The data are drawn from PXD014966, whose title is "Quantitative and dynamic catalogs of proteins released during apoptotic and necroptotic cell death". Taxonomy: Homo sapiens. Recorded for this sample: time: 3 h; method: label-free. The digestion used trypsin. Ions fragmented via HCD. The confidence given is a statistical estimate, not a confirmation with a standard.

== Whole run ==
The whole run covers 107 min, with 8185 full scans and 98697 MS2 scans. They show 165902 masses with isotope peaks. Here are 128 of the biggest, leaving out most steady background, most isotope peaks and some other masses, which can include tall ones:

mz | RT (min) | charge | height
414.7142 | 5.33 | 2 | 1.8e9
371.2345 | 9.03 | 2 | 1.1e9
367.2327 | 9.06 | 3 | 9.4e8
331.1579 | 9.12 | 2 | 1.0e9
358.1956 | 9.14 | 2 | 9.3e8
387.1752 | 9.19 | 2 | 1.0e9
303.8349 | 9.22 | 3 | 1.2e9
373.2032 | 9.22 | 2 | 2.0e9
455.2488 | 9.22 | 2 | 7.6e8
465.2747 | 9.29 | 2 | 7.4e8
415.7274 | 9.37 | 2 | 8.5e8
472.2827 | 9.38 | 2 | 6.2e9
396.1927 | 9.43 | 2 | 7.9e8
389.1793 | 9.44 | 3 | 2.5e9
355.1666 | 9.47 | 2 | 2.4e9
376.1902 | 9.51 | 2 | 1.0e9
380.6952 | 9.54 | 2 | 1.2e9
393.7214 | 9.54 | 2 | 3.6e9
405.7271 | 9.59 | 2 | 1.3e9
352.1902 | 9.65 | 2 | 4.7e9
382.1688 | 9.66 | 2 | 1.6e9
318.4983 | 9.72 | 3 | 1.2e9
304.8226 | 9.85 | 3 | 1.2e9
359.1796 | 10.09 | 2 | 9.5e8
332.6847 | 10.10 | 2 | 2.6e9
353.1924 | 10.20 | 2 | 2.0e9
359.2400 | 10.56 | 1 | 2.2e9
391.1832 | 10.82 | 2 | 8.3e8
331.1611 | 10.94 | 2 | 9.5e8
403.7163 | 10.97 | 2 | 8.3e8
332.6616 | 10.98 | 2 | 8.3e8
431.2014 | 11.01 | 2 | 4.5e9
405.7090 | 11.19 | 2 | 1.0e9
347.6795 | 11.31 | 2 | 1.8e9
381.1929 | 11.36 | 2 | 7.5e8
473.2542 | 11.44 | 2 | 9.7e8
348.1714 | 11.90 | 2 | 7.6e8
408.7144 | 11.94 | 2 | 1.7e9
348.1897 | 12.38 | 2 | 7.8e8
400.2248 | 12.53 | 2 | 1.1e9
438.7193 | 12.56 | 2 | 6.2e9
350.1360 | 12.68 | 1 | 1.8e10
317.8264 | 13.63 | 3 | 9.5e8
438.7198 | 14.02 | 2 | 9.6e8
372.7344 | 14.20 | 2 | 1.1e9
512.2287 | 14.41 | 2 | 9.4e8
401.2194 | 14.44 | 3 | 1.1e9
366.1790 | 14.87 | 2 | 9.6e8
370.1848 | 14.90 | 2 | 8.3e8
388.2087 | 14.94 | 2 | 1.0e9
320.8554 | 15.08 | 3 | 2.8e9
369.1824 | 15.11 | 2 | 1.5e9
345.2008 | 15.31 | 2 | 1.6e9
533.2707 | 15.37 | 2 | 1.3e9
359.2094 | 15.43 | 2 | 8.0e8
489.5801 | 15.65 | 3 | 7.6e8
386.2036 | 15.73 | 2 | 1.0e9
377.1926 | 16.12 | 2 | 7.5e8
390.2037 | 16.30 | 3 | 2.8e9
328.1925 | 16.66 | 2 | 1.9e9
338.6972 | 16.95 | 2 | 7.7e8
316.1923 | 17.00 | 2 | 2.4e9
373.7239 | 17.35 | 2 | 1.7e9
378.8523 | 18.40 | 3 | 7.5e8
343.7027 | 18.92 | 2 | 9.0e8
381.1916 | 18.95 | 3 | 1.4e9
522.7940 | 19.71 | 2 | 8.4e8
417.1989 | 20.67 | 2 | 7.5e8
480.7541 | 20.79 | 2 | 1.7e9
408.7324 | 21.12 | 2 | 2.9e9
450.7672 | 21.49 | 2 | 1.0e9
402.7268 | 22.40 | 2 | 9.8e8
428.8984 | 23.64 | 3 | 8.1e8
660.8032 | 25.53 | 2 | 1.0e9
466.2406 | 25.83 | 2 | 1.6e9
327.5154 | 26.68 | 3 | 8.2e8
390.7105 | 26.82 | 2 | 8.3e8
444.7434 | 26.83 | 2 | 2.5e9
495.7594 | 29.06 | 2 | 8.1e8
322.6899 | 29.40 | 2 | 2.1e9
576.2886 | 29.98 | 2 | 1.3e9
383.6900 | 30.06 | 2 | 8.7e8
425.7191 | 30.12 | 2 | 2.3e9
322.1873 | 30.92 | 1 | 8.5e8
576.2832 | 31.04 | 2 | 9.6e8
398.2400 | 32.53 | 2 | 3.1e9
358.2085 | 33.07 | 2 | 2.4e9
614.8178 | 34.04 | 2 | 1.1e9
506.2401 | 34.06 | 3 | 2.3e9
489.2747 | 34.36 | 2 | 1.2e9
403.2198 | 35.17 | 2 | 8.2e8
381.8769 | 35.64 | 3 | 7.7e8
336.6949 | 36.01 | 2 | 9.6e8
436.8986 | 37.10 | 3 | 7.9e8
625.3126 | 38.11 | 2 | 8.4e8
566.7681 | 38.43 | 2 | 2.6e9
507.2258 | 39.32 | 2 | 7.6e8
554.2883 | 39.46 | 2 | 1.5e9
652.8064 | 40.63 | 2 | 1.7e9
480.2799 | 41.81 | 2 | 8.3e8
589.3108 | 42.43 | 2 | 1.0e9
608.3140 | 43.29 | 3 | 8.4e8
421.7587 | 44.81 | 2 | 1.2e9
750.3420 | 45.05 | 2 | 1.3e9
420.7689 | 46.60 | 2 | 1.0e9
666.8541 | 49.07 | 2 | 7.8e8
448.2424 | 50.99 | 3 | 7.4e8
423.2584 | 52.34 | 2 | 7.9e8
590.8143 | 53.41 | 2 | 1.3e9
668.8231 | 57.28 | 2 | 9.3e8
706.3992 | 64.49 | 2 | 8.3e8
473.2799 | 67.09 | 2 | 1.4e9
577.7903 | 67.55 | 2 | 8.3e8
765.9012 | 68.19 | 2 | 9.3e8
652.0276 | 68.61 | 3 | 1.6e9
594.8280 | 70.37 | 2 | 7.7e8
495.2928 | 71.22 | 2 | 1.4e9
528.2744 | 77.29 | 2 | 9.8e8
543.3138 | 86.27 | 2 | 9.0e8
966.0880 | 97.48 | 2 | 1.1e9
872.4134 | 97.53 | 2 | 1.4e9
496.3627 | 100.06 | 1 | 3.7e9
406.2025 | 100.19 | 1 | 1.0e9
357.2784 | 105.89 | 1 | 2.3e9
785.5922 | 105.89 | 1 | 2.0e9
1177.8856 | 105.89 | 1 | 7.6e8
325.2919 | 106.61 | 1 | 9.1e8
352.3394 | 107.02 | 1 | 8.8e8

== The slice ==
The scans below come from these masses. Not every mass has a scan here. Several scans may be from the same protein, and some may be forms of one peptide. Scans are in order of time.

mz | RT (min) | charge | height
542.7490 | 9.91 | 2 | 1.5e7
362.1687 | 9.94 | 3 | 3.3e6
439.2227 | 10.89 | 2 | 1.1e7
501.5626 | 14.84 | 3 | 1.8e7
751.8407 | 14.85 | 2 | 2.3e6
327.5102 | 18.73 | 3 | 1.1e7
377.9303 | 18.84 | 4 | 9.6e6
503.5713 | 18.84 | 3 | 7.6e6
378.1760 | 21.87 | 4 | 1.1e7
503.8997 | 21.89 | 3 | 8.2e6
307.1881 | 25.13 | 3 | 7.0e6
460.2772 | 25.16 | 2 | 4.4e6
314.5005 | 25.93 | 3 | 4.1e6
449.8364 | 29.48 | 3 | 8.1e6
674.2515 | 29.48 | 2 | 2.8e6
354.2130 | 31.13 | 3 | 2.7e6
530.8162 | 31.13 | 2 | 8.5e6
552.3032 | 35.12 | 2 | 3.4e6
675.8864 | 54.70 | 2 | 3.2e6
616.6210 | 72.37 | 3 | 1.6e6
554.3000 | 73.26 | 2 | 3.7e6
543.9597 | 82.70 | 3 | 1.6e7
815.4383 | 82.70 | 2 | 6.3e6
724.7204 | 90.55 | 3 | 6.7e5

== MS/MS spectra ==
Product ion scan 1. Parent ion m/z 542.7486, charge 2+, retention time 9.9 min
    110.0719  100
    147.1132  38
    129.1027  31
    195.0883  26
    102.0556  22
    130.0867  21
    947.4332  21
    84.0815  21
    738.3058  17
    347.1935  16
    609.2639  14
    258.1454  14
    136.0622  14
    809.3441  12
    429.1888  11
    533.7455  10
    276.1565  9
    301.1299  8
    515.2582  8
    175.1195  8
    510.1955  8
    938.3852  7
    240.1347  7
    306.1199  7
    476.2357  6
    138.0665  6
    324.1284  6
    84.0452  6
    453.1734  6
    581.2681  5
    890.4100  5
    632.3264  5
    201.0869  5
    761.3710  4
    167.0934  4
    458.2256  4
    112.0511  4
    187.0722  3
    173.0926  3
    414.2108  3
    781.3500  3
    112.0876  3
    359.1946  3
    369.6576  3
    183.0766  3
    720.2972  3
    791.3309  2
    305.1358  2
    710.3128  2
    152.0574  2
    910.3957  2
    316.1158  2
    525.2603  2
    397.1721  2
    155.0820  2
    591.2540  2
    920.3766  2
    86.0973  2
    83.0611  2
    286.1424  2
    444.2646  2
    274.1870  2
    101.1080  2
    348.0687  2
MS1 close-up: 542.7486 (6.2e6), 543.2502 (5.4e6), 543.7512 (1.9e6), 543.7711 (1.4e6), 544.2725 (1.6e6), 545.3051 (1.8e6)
Peak identities: 147.1132 -> y1 | 276.1565 -> y2 | 347.1935 -> y3 | 476.2357 -> y4 | 632.3264 -> y6 | 761.3710 -> y7 | 890.4100 -> y8 | 947.4332 -> y9 | 195.0883 -> b2 | 324.1284 -> b3 | 453.1734 -> b4 | 510.1955 -> b5 | 609.2639 -> b6 | 305.1358 -> b6++ | 738.3058 -> b7 | 369.6576 -> b7++ | 809.3441 -> b8 | 938.3852 -> b9 | 129.1027 -> y1-H2O | 130.0867 -> y1-NH3 | 258.1454 -> y2-H2O | 458.2256 -> y4-H2O | 306.1199 -> b3-H2O | 591.2540 -> b6-H2O | 720.2972 -> b7-H2O | 791.3309 -> b8-H2O | 920.3766 -> b9-H2O | 167.0934 -> a2 | 581.2681 -> a6 | 710.3128 -> a7 | 781.3500 -> a8 | 910.3957 -> a9 | 533.7455 -> prec-H2O++ | 173.0926 -> int(EA-CO) | 183.0766 -> int(EA-H2O) | 187.0722 -> int(GE) | 201.0869 -> int(EA) | 286.1424 -> int(EGV) | 316.1158 -> int(GEE) | 84.0452 -> Imm-E-H2O | 84.0815 -> Imm-K-NH3 | 101.1080 -> Imm-K | 102.0556 -> Imm-E | 110.0719 -> Imm-H
Rank 1: HGEEGVEAEK
Probability correct: 99%
Source protein: Damage-control phosphatase ARMT1 (ARMT1, Q9H993)

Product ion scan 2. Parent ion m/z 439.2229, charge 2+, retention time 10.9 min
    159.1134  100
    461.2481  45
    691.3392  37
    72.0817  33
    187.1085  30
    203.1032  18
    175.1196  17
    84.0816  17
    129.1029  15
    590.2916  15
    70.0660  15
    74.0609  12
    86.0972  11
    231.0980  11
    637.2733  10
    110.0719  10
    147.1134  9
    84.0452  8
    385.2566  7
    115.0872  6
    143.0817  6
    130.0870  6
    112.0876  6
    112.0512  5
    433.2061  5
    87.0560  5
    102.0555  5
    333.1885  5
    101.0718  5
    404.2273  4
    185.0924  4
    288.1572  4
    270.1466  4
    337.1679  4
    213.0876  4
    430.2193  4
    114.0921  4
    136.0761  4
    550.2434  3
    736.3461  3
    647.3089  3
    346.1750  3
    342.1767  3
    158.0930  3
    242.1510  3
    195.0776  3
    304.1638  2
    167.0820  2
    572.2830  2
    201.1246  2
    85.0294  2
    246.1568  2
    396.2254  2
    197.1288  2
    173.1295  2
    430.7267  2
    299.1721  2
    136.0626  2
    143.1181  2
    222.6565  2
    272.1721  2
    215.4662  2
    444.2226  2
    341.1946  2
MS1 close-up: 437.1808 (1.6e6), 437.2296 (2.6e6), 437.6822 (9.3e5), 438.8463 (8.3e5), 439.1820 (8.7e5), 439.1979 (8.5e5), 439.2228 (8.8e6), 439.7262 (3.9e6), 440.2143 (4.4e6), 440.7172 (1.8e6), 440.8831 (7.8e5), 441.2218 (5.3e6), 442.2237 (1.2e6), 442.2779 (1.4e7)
Peak identities: 175.1196 -> y1 | 246.1568 -> y2 | 333.1885 -> y3 | 404.2273 -> y4 | 461.2481 -> y5 | 590.2916 -> y6 | 691.3392 -> y7 | 346.1750 -> y7++ | 187.1085 -> b2 | 288.1572 -> b3 | 158.0930 -> y1-NH3 | 444.2226 -> y5-NH3 | 572.2830 -> y6-H2O | 337.1679 -> y7-H2O++ | 270.1466 -> b3-H2O | 159.1134 -> a2 | 430.2193 -> prec-H2O++ | 173.1295 -> int(VT-CO) | 201.1246 -> int(VT) | 203.1032 -> int(TE-CO) | 213.0876 -> int(TE-H2O) | 231.0980 -> int(TE) | 72.0817 -> Imm-V | 74.0609 -> Imm-T | 84.0452 -> Imm-E-H2O | 102.0555 -> Imm-E | 112.0876 -> Imm-R-NH3
Rank 1: SVTEGASAR
Probability correct: 99%
Source protein: Parafibromin (CDC73, Q6P1J9)
Probable co-eluting peptide: AAVSTNC(+57.02)R, charge 2, m/z 439.71; its peaks: 143.0817 -> b2 | 242.1510 -> b3 | 550.2434 -> y4 | 637.2733 -> y5 | 736.3461 -> y6

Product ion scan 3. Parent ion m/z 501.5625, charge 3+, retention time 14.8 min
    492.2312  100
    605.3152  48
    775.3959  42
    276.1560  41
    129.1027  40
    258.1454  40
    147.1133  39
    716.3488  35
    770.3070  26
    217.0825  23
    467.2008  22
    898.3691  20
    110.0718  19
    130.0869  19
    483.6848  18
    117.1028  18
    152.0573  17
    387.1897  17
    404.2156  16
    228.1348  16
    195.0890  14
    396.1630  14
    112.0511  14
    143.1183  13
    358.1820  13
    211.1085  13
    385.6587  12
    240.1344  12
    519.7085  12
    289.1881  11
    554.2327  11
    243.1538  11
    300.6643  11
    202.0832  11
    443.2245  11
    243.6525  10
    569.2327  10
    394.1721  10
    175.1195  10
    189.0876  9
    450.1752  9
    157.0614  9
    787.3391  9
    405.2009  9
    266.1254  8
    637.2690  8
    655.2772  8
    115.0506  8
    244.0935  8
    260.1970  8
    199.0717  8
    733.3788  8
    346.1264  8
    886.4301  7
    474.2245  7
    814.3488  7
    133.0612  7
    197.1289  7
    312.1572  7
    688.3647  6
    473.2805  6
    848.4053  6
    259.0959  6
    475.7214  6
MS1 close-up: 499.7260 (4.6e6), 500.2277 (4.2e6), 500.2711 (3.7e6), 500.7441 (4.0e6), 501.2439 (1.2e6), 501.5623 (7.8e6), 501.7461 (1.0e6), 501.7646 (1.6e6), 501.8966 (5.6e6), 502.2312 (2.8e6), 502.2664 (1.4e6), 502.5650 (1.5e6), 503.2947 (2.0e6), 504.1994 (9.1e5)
Peak identities: 147.1133 -> y1 | 276.1560 -> y2 | 405.2009 -> y3 | 492.2312 -> y4 | 605.3152 -> y5 | 733.3788 -> y6 | 848.4053 -> y7 | 202.0832 -> b2 | 396.1630 -> b4 | 467.2008 -> b5 | 554.2327 -> b6 | 655.2772 -> b7 | 770.3070 -> b8 | 385.6587 -> b8++ | 898.3691 -> b9 | 129.1027 -> y1-H2O | 130.0869 -> y1-NH3 | 258.1454 -> y2-H2O | 387.1897 -> y3-H2O | 474.2245 -> y4-H2O | 716.3488 -> y6-NH3 | 358.1820 -> y6-H2O++ | 450.1752 -> b5-NH3 | 637.2690 -> b7-H2O | 189.0876 -> int(ST) | 195.0890 -> int(GH) | 199.0717 -> int(TD-H2O) | 217.0825 -> int(TD) | 244.0935 -> int(DQ) | 266.1254 -> int(GHA) | 346.1264 -> int(SEE) | 110.0718 -> Imm-H
Rank 1: SNGHASTDQLSEEK
Probability correct: 99%
Source protein: Ras-related protein Rab-27A (RAB27A, P51159)

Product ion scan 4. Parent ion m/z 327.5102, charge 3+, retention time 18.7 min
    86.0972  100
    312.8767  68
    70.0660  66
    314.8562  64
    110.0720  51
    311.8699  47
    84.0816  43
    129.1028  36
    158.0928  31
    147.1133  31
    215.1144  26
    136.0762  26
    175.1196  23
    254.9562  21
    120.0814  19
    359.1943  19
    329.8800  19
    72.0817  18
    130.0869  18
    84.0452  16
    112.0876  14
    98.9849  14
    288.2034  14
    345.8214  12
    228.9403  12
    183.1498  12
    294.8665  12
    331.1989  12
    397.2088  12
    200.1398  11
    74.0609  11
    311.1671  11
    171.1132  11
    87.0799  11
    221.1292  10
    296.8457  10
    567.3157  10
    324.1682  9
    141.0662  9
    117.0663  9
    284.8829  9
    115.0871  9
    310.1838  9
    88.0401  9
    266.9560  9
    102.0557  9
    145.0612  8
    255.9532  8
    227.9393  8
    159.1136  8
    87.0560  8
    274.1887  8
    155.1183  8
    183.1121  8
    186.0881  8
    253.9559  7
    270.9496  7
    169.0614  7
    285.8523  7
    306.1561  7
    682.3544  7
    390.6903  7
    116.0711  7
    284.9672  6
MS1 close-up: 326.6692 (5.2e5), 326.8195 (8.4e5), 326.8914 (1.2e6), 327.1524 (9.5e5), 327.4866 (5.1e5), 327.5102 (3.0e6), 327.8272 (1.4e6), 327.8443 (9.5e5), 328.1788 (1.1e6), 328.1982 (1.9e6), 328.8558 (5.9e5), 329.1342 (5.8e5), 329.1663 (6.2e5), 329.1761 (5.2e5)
Peak identities: 147.1133 -> y1 | 74.0609 -> y1++ | 359.1943 -> y3 | 682.3544 -> y6 | 186.0881 -> b2 | 129.1028 -> y1-H2O | 130.0869 -> y1-NH3 | 169.0614 -> b2-NH3 | 158.0928 -> a2 | 306.1561 -> int(SVH-H2O) | 324.1682 -> int(SVH) | 70.0660 -> Imm-P | 72.0817 -> Imm-V | 84.0816 -> Imm-K-NH3 | 86.0972 -> Imm-L/I | 87.0560 -> Imm-N | 88.0401 -> Imm-D | 110.0720 -> Imm-H
Rank 1: ANISVHPDK
Probability correct: 98%
Source protein: General transcription factor 3C polypeptide 5 (GTF3C5, Q9Y5Q8)

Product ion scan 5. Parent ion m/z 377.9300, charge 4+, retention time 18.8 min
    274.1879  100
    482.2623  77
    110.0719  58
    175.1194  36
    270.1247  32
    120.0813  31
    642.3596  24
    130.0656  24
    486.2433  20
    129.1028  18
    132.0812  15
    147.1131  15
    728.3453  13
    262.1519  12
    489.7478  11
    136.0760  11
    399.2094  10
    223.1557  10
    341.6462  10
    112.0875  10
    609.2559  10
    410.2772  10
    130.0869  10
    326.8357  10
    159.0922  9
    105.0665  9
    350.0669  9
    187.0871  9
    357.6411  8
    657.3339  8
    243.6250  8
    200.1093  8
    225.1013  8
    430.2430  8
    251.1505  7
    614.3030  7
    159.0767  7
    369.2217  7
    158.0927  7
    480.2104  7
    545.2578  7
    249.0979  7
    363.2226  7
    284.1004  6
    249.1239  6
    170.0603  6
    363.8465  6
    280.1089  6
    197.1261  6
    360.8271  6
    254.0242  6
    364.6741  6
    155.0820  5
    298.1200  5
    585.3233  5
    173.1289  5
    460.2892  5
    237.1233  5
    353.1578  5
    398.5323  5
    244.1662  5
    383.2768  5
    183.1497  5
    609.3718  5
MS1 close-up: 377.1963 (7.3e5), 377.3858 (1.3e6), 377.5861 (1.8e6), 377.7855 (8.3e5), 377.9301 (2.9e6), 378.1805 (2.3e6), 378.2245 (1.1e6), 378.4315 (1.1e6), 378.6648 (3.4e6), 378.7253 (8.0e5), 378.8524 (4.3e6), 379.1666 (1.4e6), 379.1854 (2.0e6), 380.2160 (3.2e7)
Peak identities: 175.1194 -> y1 | 262.1519 -> y2 | 399.2094 -> y3 | 200.1093 -> y3++ | 486.2433 -> y4 | 243.6250 -> y4++ | 614.3030 -> y6 | 728.3453 -> y7 | 364.6741 -> y7++ | 489.7478 -> y9++ | 326.8357 -> y9+++ | 398.5323 -> y11+++ | 158.0927 -> y1-NH3 | 298.1200 -> b2-H2O | 353.1578 -> int(SQH) | 110.0719 -> Imm-H | 112.0875 -> Imm-R-NH3 | 159.0922 -> Imm-W
Rank 1: EWSQHINGASHSR
Probability correct: 99%
Source protein: Matrin-3 (MATR3, P43243)

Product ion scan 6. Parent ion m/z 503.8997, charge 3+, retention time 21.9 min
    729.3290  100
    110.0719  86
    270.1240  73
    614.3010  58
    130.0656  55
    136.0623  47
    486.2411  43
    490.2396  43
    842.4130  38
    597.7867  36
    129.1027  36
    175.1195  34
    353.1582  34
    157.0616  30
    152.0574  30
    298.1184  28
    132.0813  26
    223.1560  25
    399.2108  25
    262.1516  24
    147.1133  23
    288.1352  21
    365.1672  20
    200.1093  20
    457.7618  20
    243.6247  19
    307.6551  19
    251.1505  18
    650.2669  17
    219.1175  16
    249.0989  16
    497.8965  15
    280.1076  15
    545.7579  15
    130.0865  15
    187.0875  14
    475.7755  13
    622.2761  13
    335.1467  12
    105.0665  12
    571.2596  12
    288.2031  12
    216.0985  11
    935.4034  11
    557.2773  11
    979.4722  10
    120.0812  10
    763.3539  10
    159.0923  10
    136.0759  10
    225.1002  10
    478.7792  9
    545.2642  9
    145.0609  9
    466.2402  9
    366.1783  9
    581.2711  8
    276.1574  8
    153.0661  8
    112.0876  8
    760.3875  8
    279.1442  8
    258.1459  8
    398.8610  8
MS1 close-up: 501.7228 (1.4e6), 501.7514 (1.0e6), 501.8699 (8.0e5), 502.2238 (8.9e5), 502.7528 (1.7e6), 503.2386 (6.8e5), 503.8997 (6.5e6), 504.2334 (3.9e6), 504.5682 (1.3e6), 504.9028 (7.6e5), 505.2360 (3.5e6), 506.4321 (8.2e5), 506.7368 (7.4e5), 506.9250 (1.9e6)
Compared with scan 5, this peptide measures about 0.99 Da heavier. Recurring here: that scan's y1, y2, y3, y3++, y4, y4++ and y6. Shifted by that mass, divided by the ion's charge: that scan's y7 to 729.3290, y7++ to 365.1672, y9++ to 490.2396, y11+++ to 398.8610.
Peak identities: 175.1195 -> y1 | 262.1516 -> y2 | 399.2108 -> y3 | 200.1093 -> y3++ | 486.2411 -> y4 | 243.6247 -> y4++ | 557.2773 -> y5 | 279.1442 -> y5++ | 614.3010 -> y6 | 307.6551 -> y6++ | 729.3290 -> y7 | 365.1672 -> y7++ | 842.4130 -> y8 | 979.4722 -> y9 | 490.2396 -> y9++ | 597.7867 -> y11++ | 398.8610 -> y11+++ | 545.2642 -> y10-H2O++ | 545.7579 -> y10-NH3++ | 298.1184 -> b2-H2O | 650.2669 -> b5-H2O | 763.3539 -> b6-H2O | 935.4034 -> b8-H2O | 288.1352 -> a2 | 497.8965 -> prec-H2O+++ | 216.0985 -> int(SQ) | 223.1560 -> int(HI-CO) | 225.1002 -> int(SH) | 251.1505 -> int(HI) | 335.1467 -> int(SQH-H2O) | 353.1582 -> int(SQH) | 366.1783 -> int(HIN(+0.98)) | 466.2402 -> int(SQHI) | 110.0719 -> Imm-H | 112.0876 -> Imm-R-NH3 | 159.0923 -> Imm-W
Rank 1: EWSQHIN(+0.98)GASHSR
Probability correct: 99%
Source protein: Matrin-3 (MATR3, P43243)

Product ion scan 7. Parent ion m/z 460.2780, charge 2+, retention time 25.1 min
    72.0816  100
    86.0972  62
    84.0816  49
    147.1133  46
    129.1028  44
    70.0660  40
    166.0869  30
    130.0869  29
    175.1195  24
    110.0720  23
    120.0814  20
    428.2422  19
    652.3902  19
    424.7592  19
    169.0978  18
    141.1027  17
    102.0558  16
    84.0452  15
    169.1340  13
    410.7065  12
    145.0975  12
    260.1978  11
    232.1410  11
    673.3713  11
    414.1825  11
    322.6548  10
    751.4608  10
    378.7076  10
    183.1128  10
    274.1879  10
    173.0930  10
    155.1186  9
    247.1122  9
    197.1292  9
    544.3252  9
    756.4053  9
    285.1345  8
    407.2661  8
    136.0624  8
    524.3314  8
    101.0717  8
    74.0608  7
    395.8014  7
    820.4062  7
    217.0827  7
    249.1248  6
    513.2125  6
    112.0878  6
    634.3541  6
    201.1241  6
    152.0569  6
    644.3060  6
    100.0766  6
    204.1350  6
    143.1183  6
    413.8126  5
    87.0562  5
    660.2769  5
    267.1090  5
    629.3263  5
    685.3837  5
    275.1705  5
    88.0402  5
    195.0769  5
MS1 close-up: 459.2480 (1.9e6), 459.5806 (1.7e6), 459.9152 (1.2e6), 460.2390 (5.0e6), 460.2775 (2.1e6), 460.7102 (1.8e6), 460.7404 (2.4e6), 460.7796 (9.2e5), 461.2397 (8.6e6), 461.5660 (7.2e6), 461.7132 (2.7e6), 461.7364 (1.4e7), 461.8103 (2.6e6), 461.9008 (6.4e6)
Peak identities: 175.1195 -> y1 | 524.3314 -> y4 | 652.3902 -> y5 | 751.4608 -> y6 | 424.7592 -> y7++ | 169.0978 -> b2 | 141.1027 -> a2 | 70.0660 -> Imm-P | 72.0816 -> Imm-V | 84.0452 -> Imm-Q-NH3 | 86.0972 -> Imm-L/I | 101.0717 -> Imm-Q | 110.0720 -> Imm-H | 112.0878 -> Imm-R-NH3
Rank 1: APVQVIHR
Probability correct: 99%
Source protein: Proteasomal ATPase-associated factor 1 (PAAF1, Q9BRP4)
Probable co-eluting peptide: VM(+15.99)EHFIK, charge 2, m/z 460.24; its peaks: 147.1133 -> y1 | 247.1122 -> b2 | 260.1978 -> y2 | 407.2661 -> y3 | 513.2125 -> b4 | 544.3252 -> y4 | 673.3713 -> y5 | 820.4062 -> y6

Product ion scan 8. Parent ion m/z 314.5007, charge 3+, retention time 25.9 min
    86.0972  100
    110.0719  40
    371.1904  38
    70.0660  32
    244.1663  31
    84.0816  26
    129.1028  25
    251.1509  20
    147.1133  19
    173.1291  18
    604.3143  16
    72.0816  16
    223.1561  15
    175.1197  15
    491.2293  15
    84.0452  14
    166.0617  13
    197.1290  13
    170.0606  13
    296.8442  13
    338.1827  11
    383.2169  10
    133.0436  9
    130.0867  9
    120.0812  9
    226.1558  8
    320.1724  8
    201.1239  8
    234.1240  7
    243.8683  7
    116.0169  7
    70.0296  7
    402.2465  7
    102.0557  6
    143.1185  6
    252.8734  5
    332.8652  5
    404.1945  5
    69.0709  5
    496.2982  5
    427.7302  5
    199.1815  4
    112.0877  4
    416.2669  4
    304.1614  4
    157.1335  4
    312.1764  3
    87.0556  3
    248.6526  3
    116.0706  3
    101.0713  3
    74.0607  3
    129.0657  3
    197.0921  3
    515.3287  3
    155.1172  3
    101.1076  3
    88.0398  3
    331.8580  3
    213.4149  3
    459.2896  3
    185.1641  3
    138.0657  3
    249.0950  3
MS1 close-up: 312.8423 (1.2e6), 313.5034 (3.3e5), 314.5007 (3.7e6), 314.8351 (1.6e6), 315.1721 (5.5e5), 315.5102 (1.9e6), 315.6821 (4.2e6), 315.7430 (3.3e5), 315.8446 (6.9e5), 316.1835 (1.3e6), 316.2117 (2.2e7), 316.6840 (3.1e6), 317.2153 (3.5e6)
Peak identities: 147.1133 -> y1 | 74.0607 -> y1++ | 244.1663 -> y2 | 404.1945 -> y3 | 491.2293 -> y4 | 604.3143 -> y5 | 371.1904 -> y6++ | 427.7302 -> y7++ | 201.1239 -> b2 | 338.1827 -> b3 | 129.1028 -> y1-H2O | 130.0867 -> y1-NH3 | 226.1558 -> y2-H2O | 320.1724 -> b3-H2O | 173.1291 -> a2 | 223.1561 -> int(IH-CO) | 251.1509 -> int(IH) | 70.0660 -> Imm-P | 84.0816 -> Imm-K-NH3 | 86.0972 -> Imm-L/I | 101.1076 -> Imm-K | 110.0719 -> Imm-H | 133.0436 -> Imm-C(cam)
Rank 1: SIHISC(+57.02)PK
Probability correct: 99%
Source protein: Proteasomal ATPase-associated factor 1 (PAAF1, Q9BRP4)

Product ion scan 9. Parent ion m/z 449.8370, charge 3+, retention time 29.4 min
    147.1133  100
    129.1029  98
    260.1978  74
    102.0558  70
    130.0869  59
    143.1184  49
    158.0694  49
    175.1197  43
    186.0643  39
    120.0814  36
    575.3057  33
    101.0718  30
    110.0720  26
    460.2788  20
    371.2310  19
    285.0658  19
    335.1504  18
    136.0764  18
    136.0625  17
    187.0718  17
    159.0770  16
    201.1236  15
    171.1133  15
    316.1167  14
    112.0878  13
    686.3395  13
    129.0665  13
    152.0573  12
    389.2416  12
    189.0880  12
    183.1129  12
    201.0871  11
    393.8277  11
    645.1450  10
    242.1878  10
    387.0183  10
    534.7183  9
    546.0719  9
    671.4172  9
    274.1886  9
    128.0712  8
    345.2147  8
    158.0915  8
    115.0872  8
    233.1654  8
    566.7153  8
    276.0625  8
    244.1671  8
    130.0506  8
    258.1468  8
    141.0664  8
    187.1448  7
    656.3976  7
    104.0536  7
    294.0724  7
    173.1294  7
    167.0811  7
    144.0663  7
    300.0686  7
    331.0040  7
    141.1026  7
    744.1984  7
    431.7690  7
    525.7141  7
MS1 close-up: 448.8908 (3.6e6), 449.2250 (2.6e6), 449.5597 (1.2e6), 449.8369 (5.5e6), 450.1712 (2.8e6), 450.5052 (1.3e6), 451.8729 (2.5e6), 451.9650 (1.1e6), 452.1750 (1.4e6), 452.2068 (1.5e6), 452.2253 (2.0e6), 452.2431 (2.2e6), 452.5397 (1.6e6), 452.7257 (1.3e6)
Peak identities: 147.1133 -> y1 | 260.1978 -> y2 | 389.2416 -> y3 | 460.2788 -> y4 | 575.3057 -> y5 | 546.0719 -> b4 | 645.1450 -> b5 | 129.1029 -> y1-H2O | 130.0869 -> y1-NH3 | 242.1878 -> y2-H2O | 371.2310 -> y3-H2O | 686.3395 -> y6-NH3 | 316.1167 -> int(DAE) | 101.0718 -> Imm-Q | 102.0558 -> Imm-E | 104.0536 -> Imm-M
Rank 1: SEM(+15.99)EVQDAELK with an iron(III) ion in place of three protons (+52.911 Da) (unlocalised)
Probability correct: 90%
Source protein: Proliferation-associated protein 2G4 (PA2G4, Q9UQ80)

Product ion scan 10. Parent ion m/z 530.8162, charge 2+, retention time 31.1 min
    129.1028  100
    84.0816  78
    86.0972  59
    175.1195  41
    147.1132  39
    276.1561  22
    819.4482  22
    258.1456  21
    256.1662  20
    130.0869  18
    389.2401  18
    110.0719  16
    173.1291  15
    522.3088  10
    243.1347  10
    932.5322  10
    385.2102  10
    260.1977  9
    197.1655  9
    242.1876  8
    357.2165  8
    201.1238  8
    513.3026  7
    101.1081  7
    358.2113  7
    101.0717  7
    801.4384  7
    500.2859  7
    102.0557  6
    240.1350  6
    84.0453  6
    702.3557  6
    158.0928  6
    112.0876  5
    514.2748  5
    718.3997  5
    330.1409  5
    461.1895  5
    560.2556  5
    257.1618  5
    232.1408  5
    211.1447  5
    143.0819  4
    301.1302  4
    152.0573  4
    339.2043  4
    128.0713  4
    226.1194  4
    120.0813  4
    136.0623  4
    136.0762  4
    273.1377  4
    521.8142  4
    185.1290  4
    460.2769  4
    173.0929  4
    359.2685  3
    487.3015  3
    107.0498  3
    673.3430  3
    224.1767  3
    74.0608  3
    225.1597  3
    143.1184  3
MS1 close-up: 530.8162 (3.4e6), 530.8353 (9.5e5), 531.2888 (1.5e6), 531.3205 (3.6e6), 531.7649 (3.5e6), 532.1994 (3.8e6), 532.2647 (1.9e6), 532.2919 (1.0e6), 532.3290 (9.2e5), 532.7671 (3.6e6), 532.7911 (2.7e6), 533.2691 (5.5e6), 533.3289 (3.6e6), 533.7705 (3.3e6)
Peak identities: 147.1132 -> y1 | 260.1977 -> y2 | 359.2685 -> y3 | 718.3997 -> y6 | 819.4482 -> y7 | 932.5322 -> y8 | 242.1876 -> b2 | 801.4384 -> b7 | 129.1028 -> y1-H2O | 130.0869 -> y1-NH3 | 224.1767 -> b2-H2O | 225.1597 -> b2-NH3 | 101.1081 -> a1 | 521.8142 -> prec-H2O++ | 522.3088 -> prec-NH3++ | 461.1895 -> int(TTEE) | 74.0608 -> Imm-T | 84.0453 -> Imm-E-H2O | 84.0816 -> Imm-K-NH3 | 86.0972 -> Imm-L/I | 102.0557 -> Imm-E
Rank 1: KLTTEEVIK
Probability correct: 99%
Source protein: Protein phosphatase 1G (PPM1G, O15355)

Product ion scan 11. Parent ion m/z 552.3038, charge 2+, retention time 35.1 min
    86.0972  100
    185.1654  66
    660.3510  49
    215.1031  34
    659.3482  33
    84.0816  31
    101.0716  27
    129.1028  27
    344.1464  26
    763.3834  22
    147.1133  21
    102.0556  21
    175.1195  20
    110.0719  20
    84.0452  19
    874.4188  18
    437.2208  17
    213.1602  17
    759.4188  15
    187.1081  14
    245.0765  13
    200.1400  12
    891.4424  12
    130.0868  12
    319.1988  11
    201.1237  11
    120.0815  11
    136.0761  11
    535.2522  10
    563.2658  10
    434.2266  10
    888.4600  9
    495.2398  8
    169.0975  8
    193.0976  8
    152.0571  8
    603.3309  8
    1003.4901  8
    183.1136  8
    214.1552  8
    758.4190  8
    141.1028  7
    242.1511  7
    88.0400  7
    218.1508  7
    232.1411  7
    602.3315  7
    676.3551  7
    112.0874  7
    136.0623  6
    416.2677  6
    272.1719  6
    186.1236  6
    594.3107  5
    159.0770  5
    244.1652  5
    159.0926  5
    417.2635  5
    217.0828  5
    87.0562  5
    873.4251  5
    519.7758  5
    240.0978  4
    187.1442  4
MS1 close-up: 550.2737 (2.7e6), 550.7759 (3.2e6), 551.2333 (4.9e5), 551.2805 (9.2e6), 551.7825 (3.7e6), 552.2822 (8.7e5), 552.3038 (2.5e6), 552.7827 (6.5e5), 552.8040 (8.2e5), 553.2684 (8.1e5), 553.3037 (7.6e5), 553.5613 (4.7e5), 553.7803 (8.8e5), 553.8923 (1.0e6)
Peak identities: 147.1133 -> y1 | 218.1508 -> y2 | 319.1988 -> y3 | 434.2266 -> y4 | 563.2658 -> y5 | 676.3551 -> y6 | 763.3834 -> y7 | 891.4424 -> y8 | 213.1602 -> b2 | 129.1028 -> y1-H2O | 130.0868 -> y1-NH3 | 200.1400 -> y2-H2O | 201.1237 -> y2-NH3 | 873.4251 -> y8-H2O | 874.4188 -> y8-NH3 | 437.2208 -> y8-H2O++ | 185.1654 -> a2 | 84.0452 -> Imm-E-H2O | 84.0816 -> Imm-K-NH3 | 86.0972 -> Imm-L/I | 88.0400 -> Imm-D | 101.0716 -> Imm-Q | 102.0556 -> Imm-E
Rank 1: VIQSLEDTAK
Probability correct: 90%
Source protein: TBC1 domain family member 9B (TBC1D9B, Q66K14)
Probable co-eluting peptide: VDEVGGEALGR, charge 2, m/z 551.28; its peaks: 175.1195 -> y1 | 215.1031 -> b2 | 232.1411 -> y2 | 344.1464 -> b3 | 602.3315 -> y6 | 659.3482 -> y7 | 758.4190 -> y8

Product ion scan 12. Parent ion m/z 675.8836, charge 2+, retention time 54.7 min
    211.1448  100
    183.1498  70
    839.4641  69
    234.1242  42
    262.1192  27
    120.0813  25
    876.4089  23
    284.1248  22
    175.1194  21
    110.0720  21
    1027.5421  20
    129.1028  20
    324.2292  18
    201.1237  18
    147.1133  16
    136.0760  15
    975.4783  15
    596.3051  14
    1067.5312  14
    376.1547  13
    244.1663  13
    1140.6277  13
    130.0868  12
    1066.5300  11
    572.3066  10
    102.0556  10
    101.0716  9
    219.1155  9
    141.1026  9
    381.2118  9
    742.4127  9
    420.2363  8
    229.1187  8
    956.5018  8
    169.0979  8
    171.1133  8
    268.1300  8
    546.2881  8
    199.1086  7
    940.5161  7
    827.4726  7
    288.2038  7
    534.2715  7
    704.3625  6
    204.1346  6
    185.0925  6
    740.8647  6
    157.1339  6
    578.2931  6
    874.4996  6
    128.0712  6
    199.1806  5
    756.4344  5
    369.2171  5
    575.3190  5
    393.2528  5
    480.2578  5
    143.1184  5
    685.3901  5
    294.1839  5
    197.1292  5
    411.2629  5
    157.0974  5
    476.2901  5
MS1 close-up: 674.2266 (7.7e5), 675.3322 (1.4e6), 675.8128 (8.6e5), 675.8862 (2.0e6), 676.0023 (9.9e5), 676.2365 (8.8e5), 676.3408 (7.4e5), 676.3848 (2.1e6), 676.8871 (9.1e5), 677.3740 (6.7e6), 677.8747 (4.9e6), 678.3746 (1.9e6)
Peak identities: 147.1133 -> y1 | 244.1663 -> y2 | 546.2881 -> y5 | 742.4127 -> y7 | 839.4641 -> y8 | 420.2363 -> y8++ | 940.5161 -> y9 | 1027.5421 -> y10 | 1140.6277 -> y11 | 211.1448 -> b2 | 324.2292 -> b3 | 411.2629 -> b4 | 129.1028 -> y1-H2O | 130.0868 -> y1-NH3 | 393.2528 -> b4-H2O | 874.4996 -> b9-H2O | 183.1498 -> a2 | 171.1133 -> int(TP-CO) | 197.1292 -> int(PV) | 199.1086 -> int(TP) | 201.1237 -> int(IS) | 294.1839 -> int(PPV) | 381.2118 -> int(PPVS) | 596.3051 -> int(PPVSSQ) | 101.0716 -> Imm-Q
Rank 1: PLISTPPVSSQPK
Probability correct: 99%
Source protein: WW domain-containing adapter protein with coiled-coil (WAC, Q9BTA9)

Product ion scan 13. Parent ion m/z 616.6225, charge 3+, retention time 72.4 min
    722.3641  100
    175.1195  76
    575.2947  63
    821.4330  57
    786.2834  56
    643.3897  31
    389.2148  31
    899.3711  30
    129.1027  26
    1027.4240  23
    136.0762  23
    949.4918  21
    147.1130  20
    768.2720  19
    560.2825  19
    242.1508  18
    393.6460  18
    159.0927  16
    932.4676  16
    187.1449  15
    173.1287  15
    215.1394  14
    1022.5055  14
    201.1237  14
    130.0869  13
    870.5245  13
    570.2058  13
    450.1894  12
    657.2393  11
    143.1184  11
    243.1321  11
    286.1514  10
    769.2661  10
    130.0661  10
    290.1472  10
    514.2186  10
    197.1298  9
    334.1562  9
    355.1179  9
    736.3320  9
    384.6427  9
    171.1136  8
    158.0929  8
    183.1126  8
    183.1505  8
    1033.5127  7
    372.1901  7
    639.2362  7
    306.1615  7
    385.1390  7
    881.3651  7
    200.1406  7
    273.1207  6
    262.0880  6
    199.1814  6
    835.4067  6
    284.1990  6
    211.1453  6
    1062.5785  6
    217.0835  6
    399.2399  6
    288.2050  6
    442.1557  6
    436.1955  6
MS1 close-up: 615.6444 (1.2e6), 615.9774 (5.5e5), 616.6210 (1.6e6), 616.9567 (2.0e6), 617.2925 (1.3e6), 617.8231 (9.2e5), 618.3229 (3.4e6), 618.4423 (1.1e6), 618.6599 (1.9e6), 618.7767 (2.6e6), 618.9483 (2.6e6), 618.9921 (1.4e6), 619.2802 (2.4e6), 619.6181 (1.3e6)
Peak identities: 175.1195 -> y1 | 290.1472 -> y2 | 389.2148 -> y3 | 575.2947 -> y4 | 722.3641 -> y5 | 821.4330 -> y6 | 949.4918 -> y7 | 1062.5785 -> y8 | 355.1179 -> b3 | 442.1557 -> b4 | 570.2058 -> b5 | 657.2393 -> b6 | 786.2834 -> b7 | 393.6460 -> b7++ | 899.3711 -> b8 | 450.1894 -> b8++ | 1027.4240 -> b9 | 514.2186 -> b9++ | 158.0929 -> y1-NH3 | 273.1207 -> y2-NH3 | 372.1901 -> y3-NH3 | 932.4676 -> y7-NH3 | 835.4067 -> y14-H2O++ | 639.2362 -> b6-H2O | 768.2720 -> b7-H2O | 769.2661 -> b7-NH3 | 384.6427 -> b7-H2O++ | 881.3651 -> b8-H2O | 217.0835 -> int(SE) | 242.1508 -> int(LQ) | 306.1615 -> int(FW-CO) | 334.1562 -> int(FW) | 159.0927 -> Imm-W
Rank 1: C(+57.02)GHSQSELQVFWVDR
Probability correct: 99%
Source protein: Lysosome-associated membrane glycoprotein 5 (LAMP5, Q9UJQ1)

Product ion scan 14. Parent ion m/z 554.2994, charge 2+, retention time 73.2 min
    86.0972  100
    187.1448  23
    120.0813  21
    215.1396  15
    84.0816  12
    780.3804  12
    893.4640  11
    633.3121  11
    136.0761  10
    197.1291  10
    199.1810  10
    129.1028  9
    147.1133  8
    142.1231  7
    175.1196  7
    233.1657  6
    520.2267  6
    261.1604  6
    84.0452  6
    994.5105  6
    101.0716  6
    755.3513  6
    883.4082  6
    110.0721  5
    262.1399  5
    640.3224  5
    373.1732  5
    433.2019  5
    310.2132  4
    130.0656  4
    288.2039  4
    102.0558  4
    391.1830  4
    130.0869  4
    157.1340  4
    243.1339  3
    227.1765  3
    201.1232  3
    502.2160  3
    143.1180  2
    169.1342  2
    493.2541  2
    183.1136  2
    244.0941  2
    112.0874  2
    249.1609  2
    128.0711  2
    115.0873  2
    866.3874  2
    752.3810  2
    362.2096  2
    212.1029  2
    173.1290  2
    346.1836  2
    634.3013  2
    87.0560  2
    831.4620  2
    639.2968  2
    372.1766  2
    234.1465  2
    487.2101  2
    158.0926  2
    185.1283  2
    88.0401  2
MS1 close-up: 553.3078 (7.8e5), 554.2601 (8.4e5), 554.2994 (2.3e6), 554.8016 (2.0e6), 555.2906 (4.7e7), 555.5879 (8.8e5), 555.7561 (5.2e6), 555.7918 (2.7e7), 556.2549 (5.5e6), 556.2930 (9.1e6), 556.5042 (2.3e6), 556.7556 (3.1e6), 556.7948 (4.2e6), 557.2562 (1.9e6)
Peak identities: 147.1133 -> y1 | 262.1399 -> y2 | 391.1830 -> y3 | 520.2267 -> y4 | 633.3121 -> y5 | 780.3804 -> y6 | 893.4640 -> y7 | 994.5105 -> y8 | 215.1396 -> b2 | 129.1028 -> y1-H2O | 130.0869 -> y1-NH3 | 373.1732 -> y3-H2O | 502.2160 -> y4-H2O | 197.1291 -> b2-H2O | 310.2132 -> b3-H2O | 187.1448 -> a2 | 233.1657 -> int(LF-CO) | 243.1339 -> int(LE) | 261.1604 -> int(LF) | 362.2096 -> int(TLF) | 372.1766 -> int(LEE) | 84.0452 -> Imm-E-H2O | 84.0816 -> Imm-K-NH3 | 86.0972 -> Imm-L/I | 88.0401 -> Imm-D | 102.0558 -> Imm-E | 120.0813 -> Imm-F
Rank 1: ITLFLEEDK
Probability correct: 99%
Source protein: Anillin (ANLN, Q9NQW6)
Probable co-eluting peptide: LLQDFFNGR, charge 2, m/z 555.29; its peaks: 175.1196 -> y1 | 227.1765 -> b2 | 346.1836 -> y3 | 493.2541 -> y4 | 640.3224 -> y5 | 755.3513 -> y6 | 883.4082 -> y7

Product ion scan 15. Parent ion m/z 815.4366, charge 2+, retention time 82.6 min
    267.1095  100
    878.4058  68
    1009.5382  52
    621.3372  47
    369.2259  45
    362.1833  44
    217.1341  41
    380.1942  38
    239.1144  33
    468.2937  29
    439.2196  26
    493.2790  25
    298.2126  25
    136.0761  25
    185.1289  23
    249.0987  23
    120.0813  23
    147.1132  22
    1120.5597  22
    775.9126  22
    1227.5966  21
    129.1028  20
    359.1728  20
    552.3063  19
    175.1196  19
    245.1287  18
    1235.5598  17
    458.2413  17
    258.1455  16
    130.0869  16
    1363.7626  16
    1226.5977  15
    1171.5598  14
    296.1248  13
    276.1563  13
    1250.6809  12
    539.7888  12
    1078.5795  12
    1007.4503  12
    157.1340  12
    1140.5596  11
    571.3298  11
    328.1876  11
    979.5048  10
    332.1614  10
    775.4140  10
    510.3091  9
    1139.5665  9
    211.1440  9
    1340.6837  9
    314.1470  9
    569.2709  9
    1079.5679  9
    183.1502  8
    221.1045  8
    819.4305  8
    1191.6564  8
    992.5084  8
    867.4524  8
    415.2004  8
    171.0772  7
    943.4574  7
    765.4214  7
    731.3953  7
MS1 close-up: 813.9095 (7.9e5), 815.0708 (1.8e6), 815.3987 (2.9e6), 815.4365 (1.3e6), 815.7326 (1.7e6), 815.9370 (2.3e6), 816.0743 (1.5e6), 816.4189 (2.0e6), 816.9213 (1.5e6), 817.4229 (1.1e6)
Peak identities: 147.1132 -> y1 | 276.1563 -> y2 | 439.2196 -> y3 | 552.3063 -> y4 | 765.4214 -> y6 | 1009.5382 -> y8 | 1250.6809 -> y10 | 1363.7626 -> y11 | 267.1095 -> b2 | 380.1942 -> b3 | 493.2790 -> b4 | 621.3372 -> b5 | 979.5048 -> b8 | 1078.5795 -> b9 | 539.7888 -> b9++ | 1191.6564 -> b10 | 129.1028 -> y1-H2O | 130.0869 -> y1-NH3 | 258.1455 -> y2-H2O | 992.5084 -> y8-NH3 | 249.0987 -> b2-H2O | 362.1833 -> b3-H2O | 239.1144 -> a2 | 217.1341 -> int(PF-CO) | 245.1287 -> int(PF) | 359.1728 -> int(PFN) | 458.2413 -> int(PFNV) | 571.3298 -> int(PFNVL) | 120.0813 -> Imm-F | 136.0761 -> Imm-Y
Rank 1: HELLQPFNVLYEK
Probability correct: 99%
Source protein: Proliferation-associated protein 2G4 (PA2G4, Q9UQ80)
Probable co-eluting peptide: ESPFSTSASPLLSGSQHFDVPPR, charge 3, m/z 815.06; its peaks: 175.1196 -> y1 | 369.2259 -> y3 | 468.2937 -> y4 | 867.4524 -> y7 | 1139.5665 -> y10 | 1226.5977 -> y11

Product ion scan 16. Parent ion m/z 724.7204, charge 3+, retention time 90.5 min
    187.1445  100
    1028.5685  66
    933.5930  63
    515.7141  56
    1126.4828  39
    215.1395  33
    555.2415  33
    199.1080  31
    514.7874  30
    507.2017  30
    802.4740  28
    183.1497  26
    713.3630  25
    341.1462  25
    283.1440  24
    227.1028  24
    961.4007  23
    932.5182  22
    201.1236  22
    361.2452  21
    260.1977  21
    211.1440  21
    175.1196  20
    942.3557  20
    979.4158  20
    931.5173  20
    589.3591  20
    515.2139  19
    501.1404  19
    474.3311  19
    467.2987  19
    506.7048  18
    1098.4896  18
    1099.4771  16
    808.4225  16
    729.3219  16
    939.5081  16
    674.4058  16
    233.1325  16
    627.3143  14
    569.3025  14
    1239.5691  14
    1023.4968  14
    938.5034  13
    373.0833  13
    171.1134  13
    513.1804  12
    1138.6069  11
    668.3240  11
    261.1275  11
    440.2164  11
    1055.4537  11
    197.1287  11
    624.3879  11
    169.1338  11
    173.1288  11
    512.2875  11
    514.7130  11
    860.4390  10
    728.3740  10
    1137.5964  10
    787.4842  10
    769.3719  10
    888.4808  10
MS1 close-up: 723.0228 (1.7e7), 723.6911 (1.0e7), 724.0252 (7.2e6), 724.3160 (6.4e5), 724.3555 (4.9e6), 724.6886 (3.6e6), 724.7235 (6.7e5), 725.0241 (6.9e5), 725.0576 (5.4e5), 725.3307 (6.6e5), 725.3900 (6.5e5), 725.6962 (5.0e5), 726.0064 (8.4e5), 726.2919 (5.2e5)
Peak identities: 260.1977 -> y2 | 187.1445 -> y3++ | 624.3879 -> y5 | 933.5930 -> y8 | 467.2987 -> y8++ | 729.3219 -> b6 | 979.4158 -> b8 | 1126.4828 -> b9 | 1239.5691 -> b10 | 961.4007 -> b8-H2O | 1098.4896 -> a9 | 674.4058 -> int(PLVHNI)
Rank 1: AREEENYSFLPLVHNIIK
Probability correct: 90%
Source protein: Mediator of RNA polymerase II transcription subunit 9 (MED9, Q9NWA0)

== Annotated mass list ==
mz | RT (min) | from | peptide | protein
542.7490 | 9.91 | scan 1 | HGEEGVEAEK | ARMT1
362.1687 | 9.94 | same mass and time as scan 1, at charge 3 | HGEEGVEAEK | ARMT1
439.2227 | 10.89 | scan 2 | SVTEGASAR | CDC73
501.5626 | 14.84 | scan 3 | SNGHASTDQLSEEK | RAB27A
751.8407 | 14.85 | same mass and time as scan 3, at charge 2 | SNGHASTDQLSEEK | RAB27A
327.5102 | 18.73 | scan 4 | ANISVHPDK | GTF3C5
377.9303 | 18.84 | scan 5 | EWSQHINGASHSR | MATR3
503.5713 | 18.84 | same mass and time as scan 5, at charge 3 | EWSQHINGASHSR | MATR3
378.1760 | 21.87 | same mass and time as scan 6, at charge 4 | EWSQHIN(+0.98)GASHSR | MATR3
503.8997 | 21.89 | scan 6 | EWSQHIN(+0.98)GASHSR | MATR3
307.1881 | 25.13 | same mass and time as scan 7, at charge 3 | APVQVIHR | PAAF1
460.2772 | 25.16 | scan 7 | APVQVIHR | PAAF1
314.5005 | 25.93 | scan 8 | SIHISC(+57.02)PK | PAAF1
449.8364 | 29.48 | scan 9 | SEM(+15.99)EVQDAELK plus an iron(III) ion in place of three protons (+52.911 Da), site not determined | PA2G4
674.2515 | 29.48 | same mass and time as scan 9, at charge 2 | SEM(+15.99)EVQDAELK and an iron(III) ion in place of three protons (+52.911 Da), position not fixed by the fragments | PA2G4
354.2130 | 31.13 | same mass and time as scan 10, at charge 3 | KLTTEEVIK | PPM1G
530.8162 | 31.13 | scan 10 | KLTTEEVIK | PPM1G
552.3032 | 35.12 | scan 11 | VIQSLEDTAK | TBC1D9B
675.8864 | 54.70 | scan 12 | PLISTPPVSSQPK | WAC
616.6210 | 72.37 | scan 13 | C(+57.02)GHSQSELQVFWVDR | LAMP5
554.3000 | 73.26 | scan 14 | ITLFLEEDK | ANLN
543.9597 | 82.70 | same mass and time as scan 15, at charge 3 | HELLQPFNVLYEK | PA2G4
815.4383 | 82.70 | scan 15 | HELLQPFNVLYEK | PA2G4
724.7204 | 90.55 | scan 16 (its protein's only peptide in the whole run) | AREEENYSFLPLVHNIIK | MED9 (rests on one peptide)

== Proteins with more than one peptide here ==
- Scans 7 and 8: 2 peptides of Proteasomal ATPase-associated factor 1 (PAAF1, Q9BRP4). These scans cover residues 66-73 and 313-320 of its 392 residues.
- Scans 9 and 15: 2 peptides of Proliferation-associated protein 2G4 (PA2G4, Q9UQ80). These scans cover residues 299-311 and 345-355 of its 394 residues.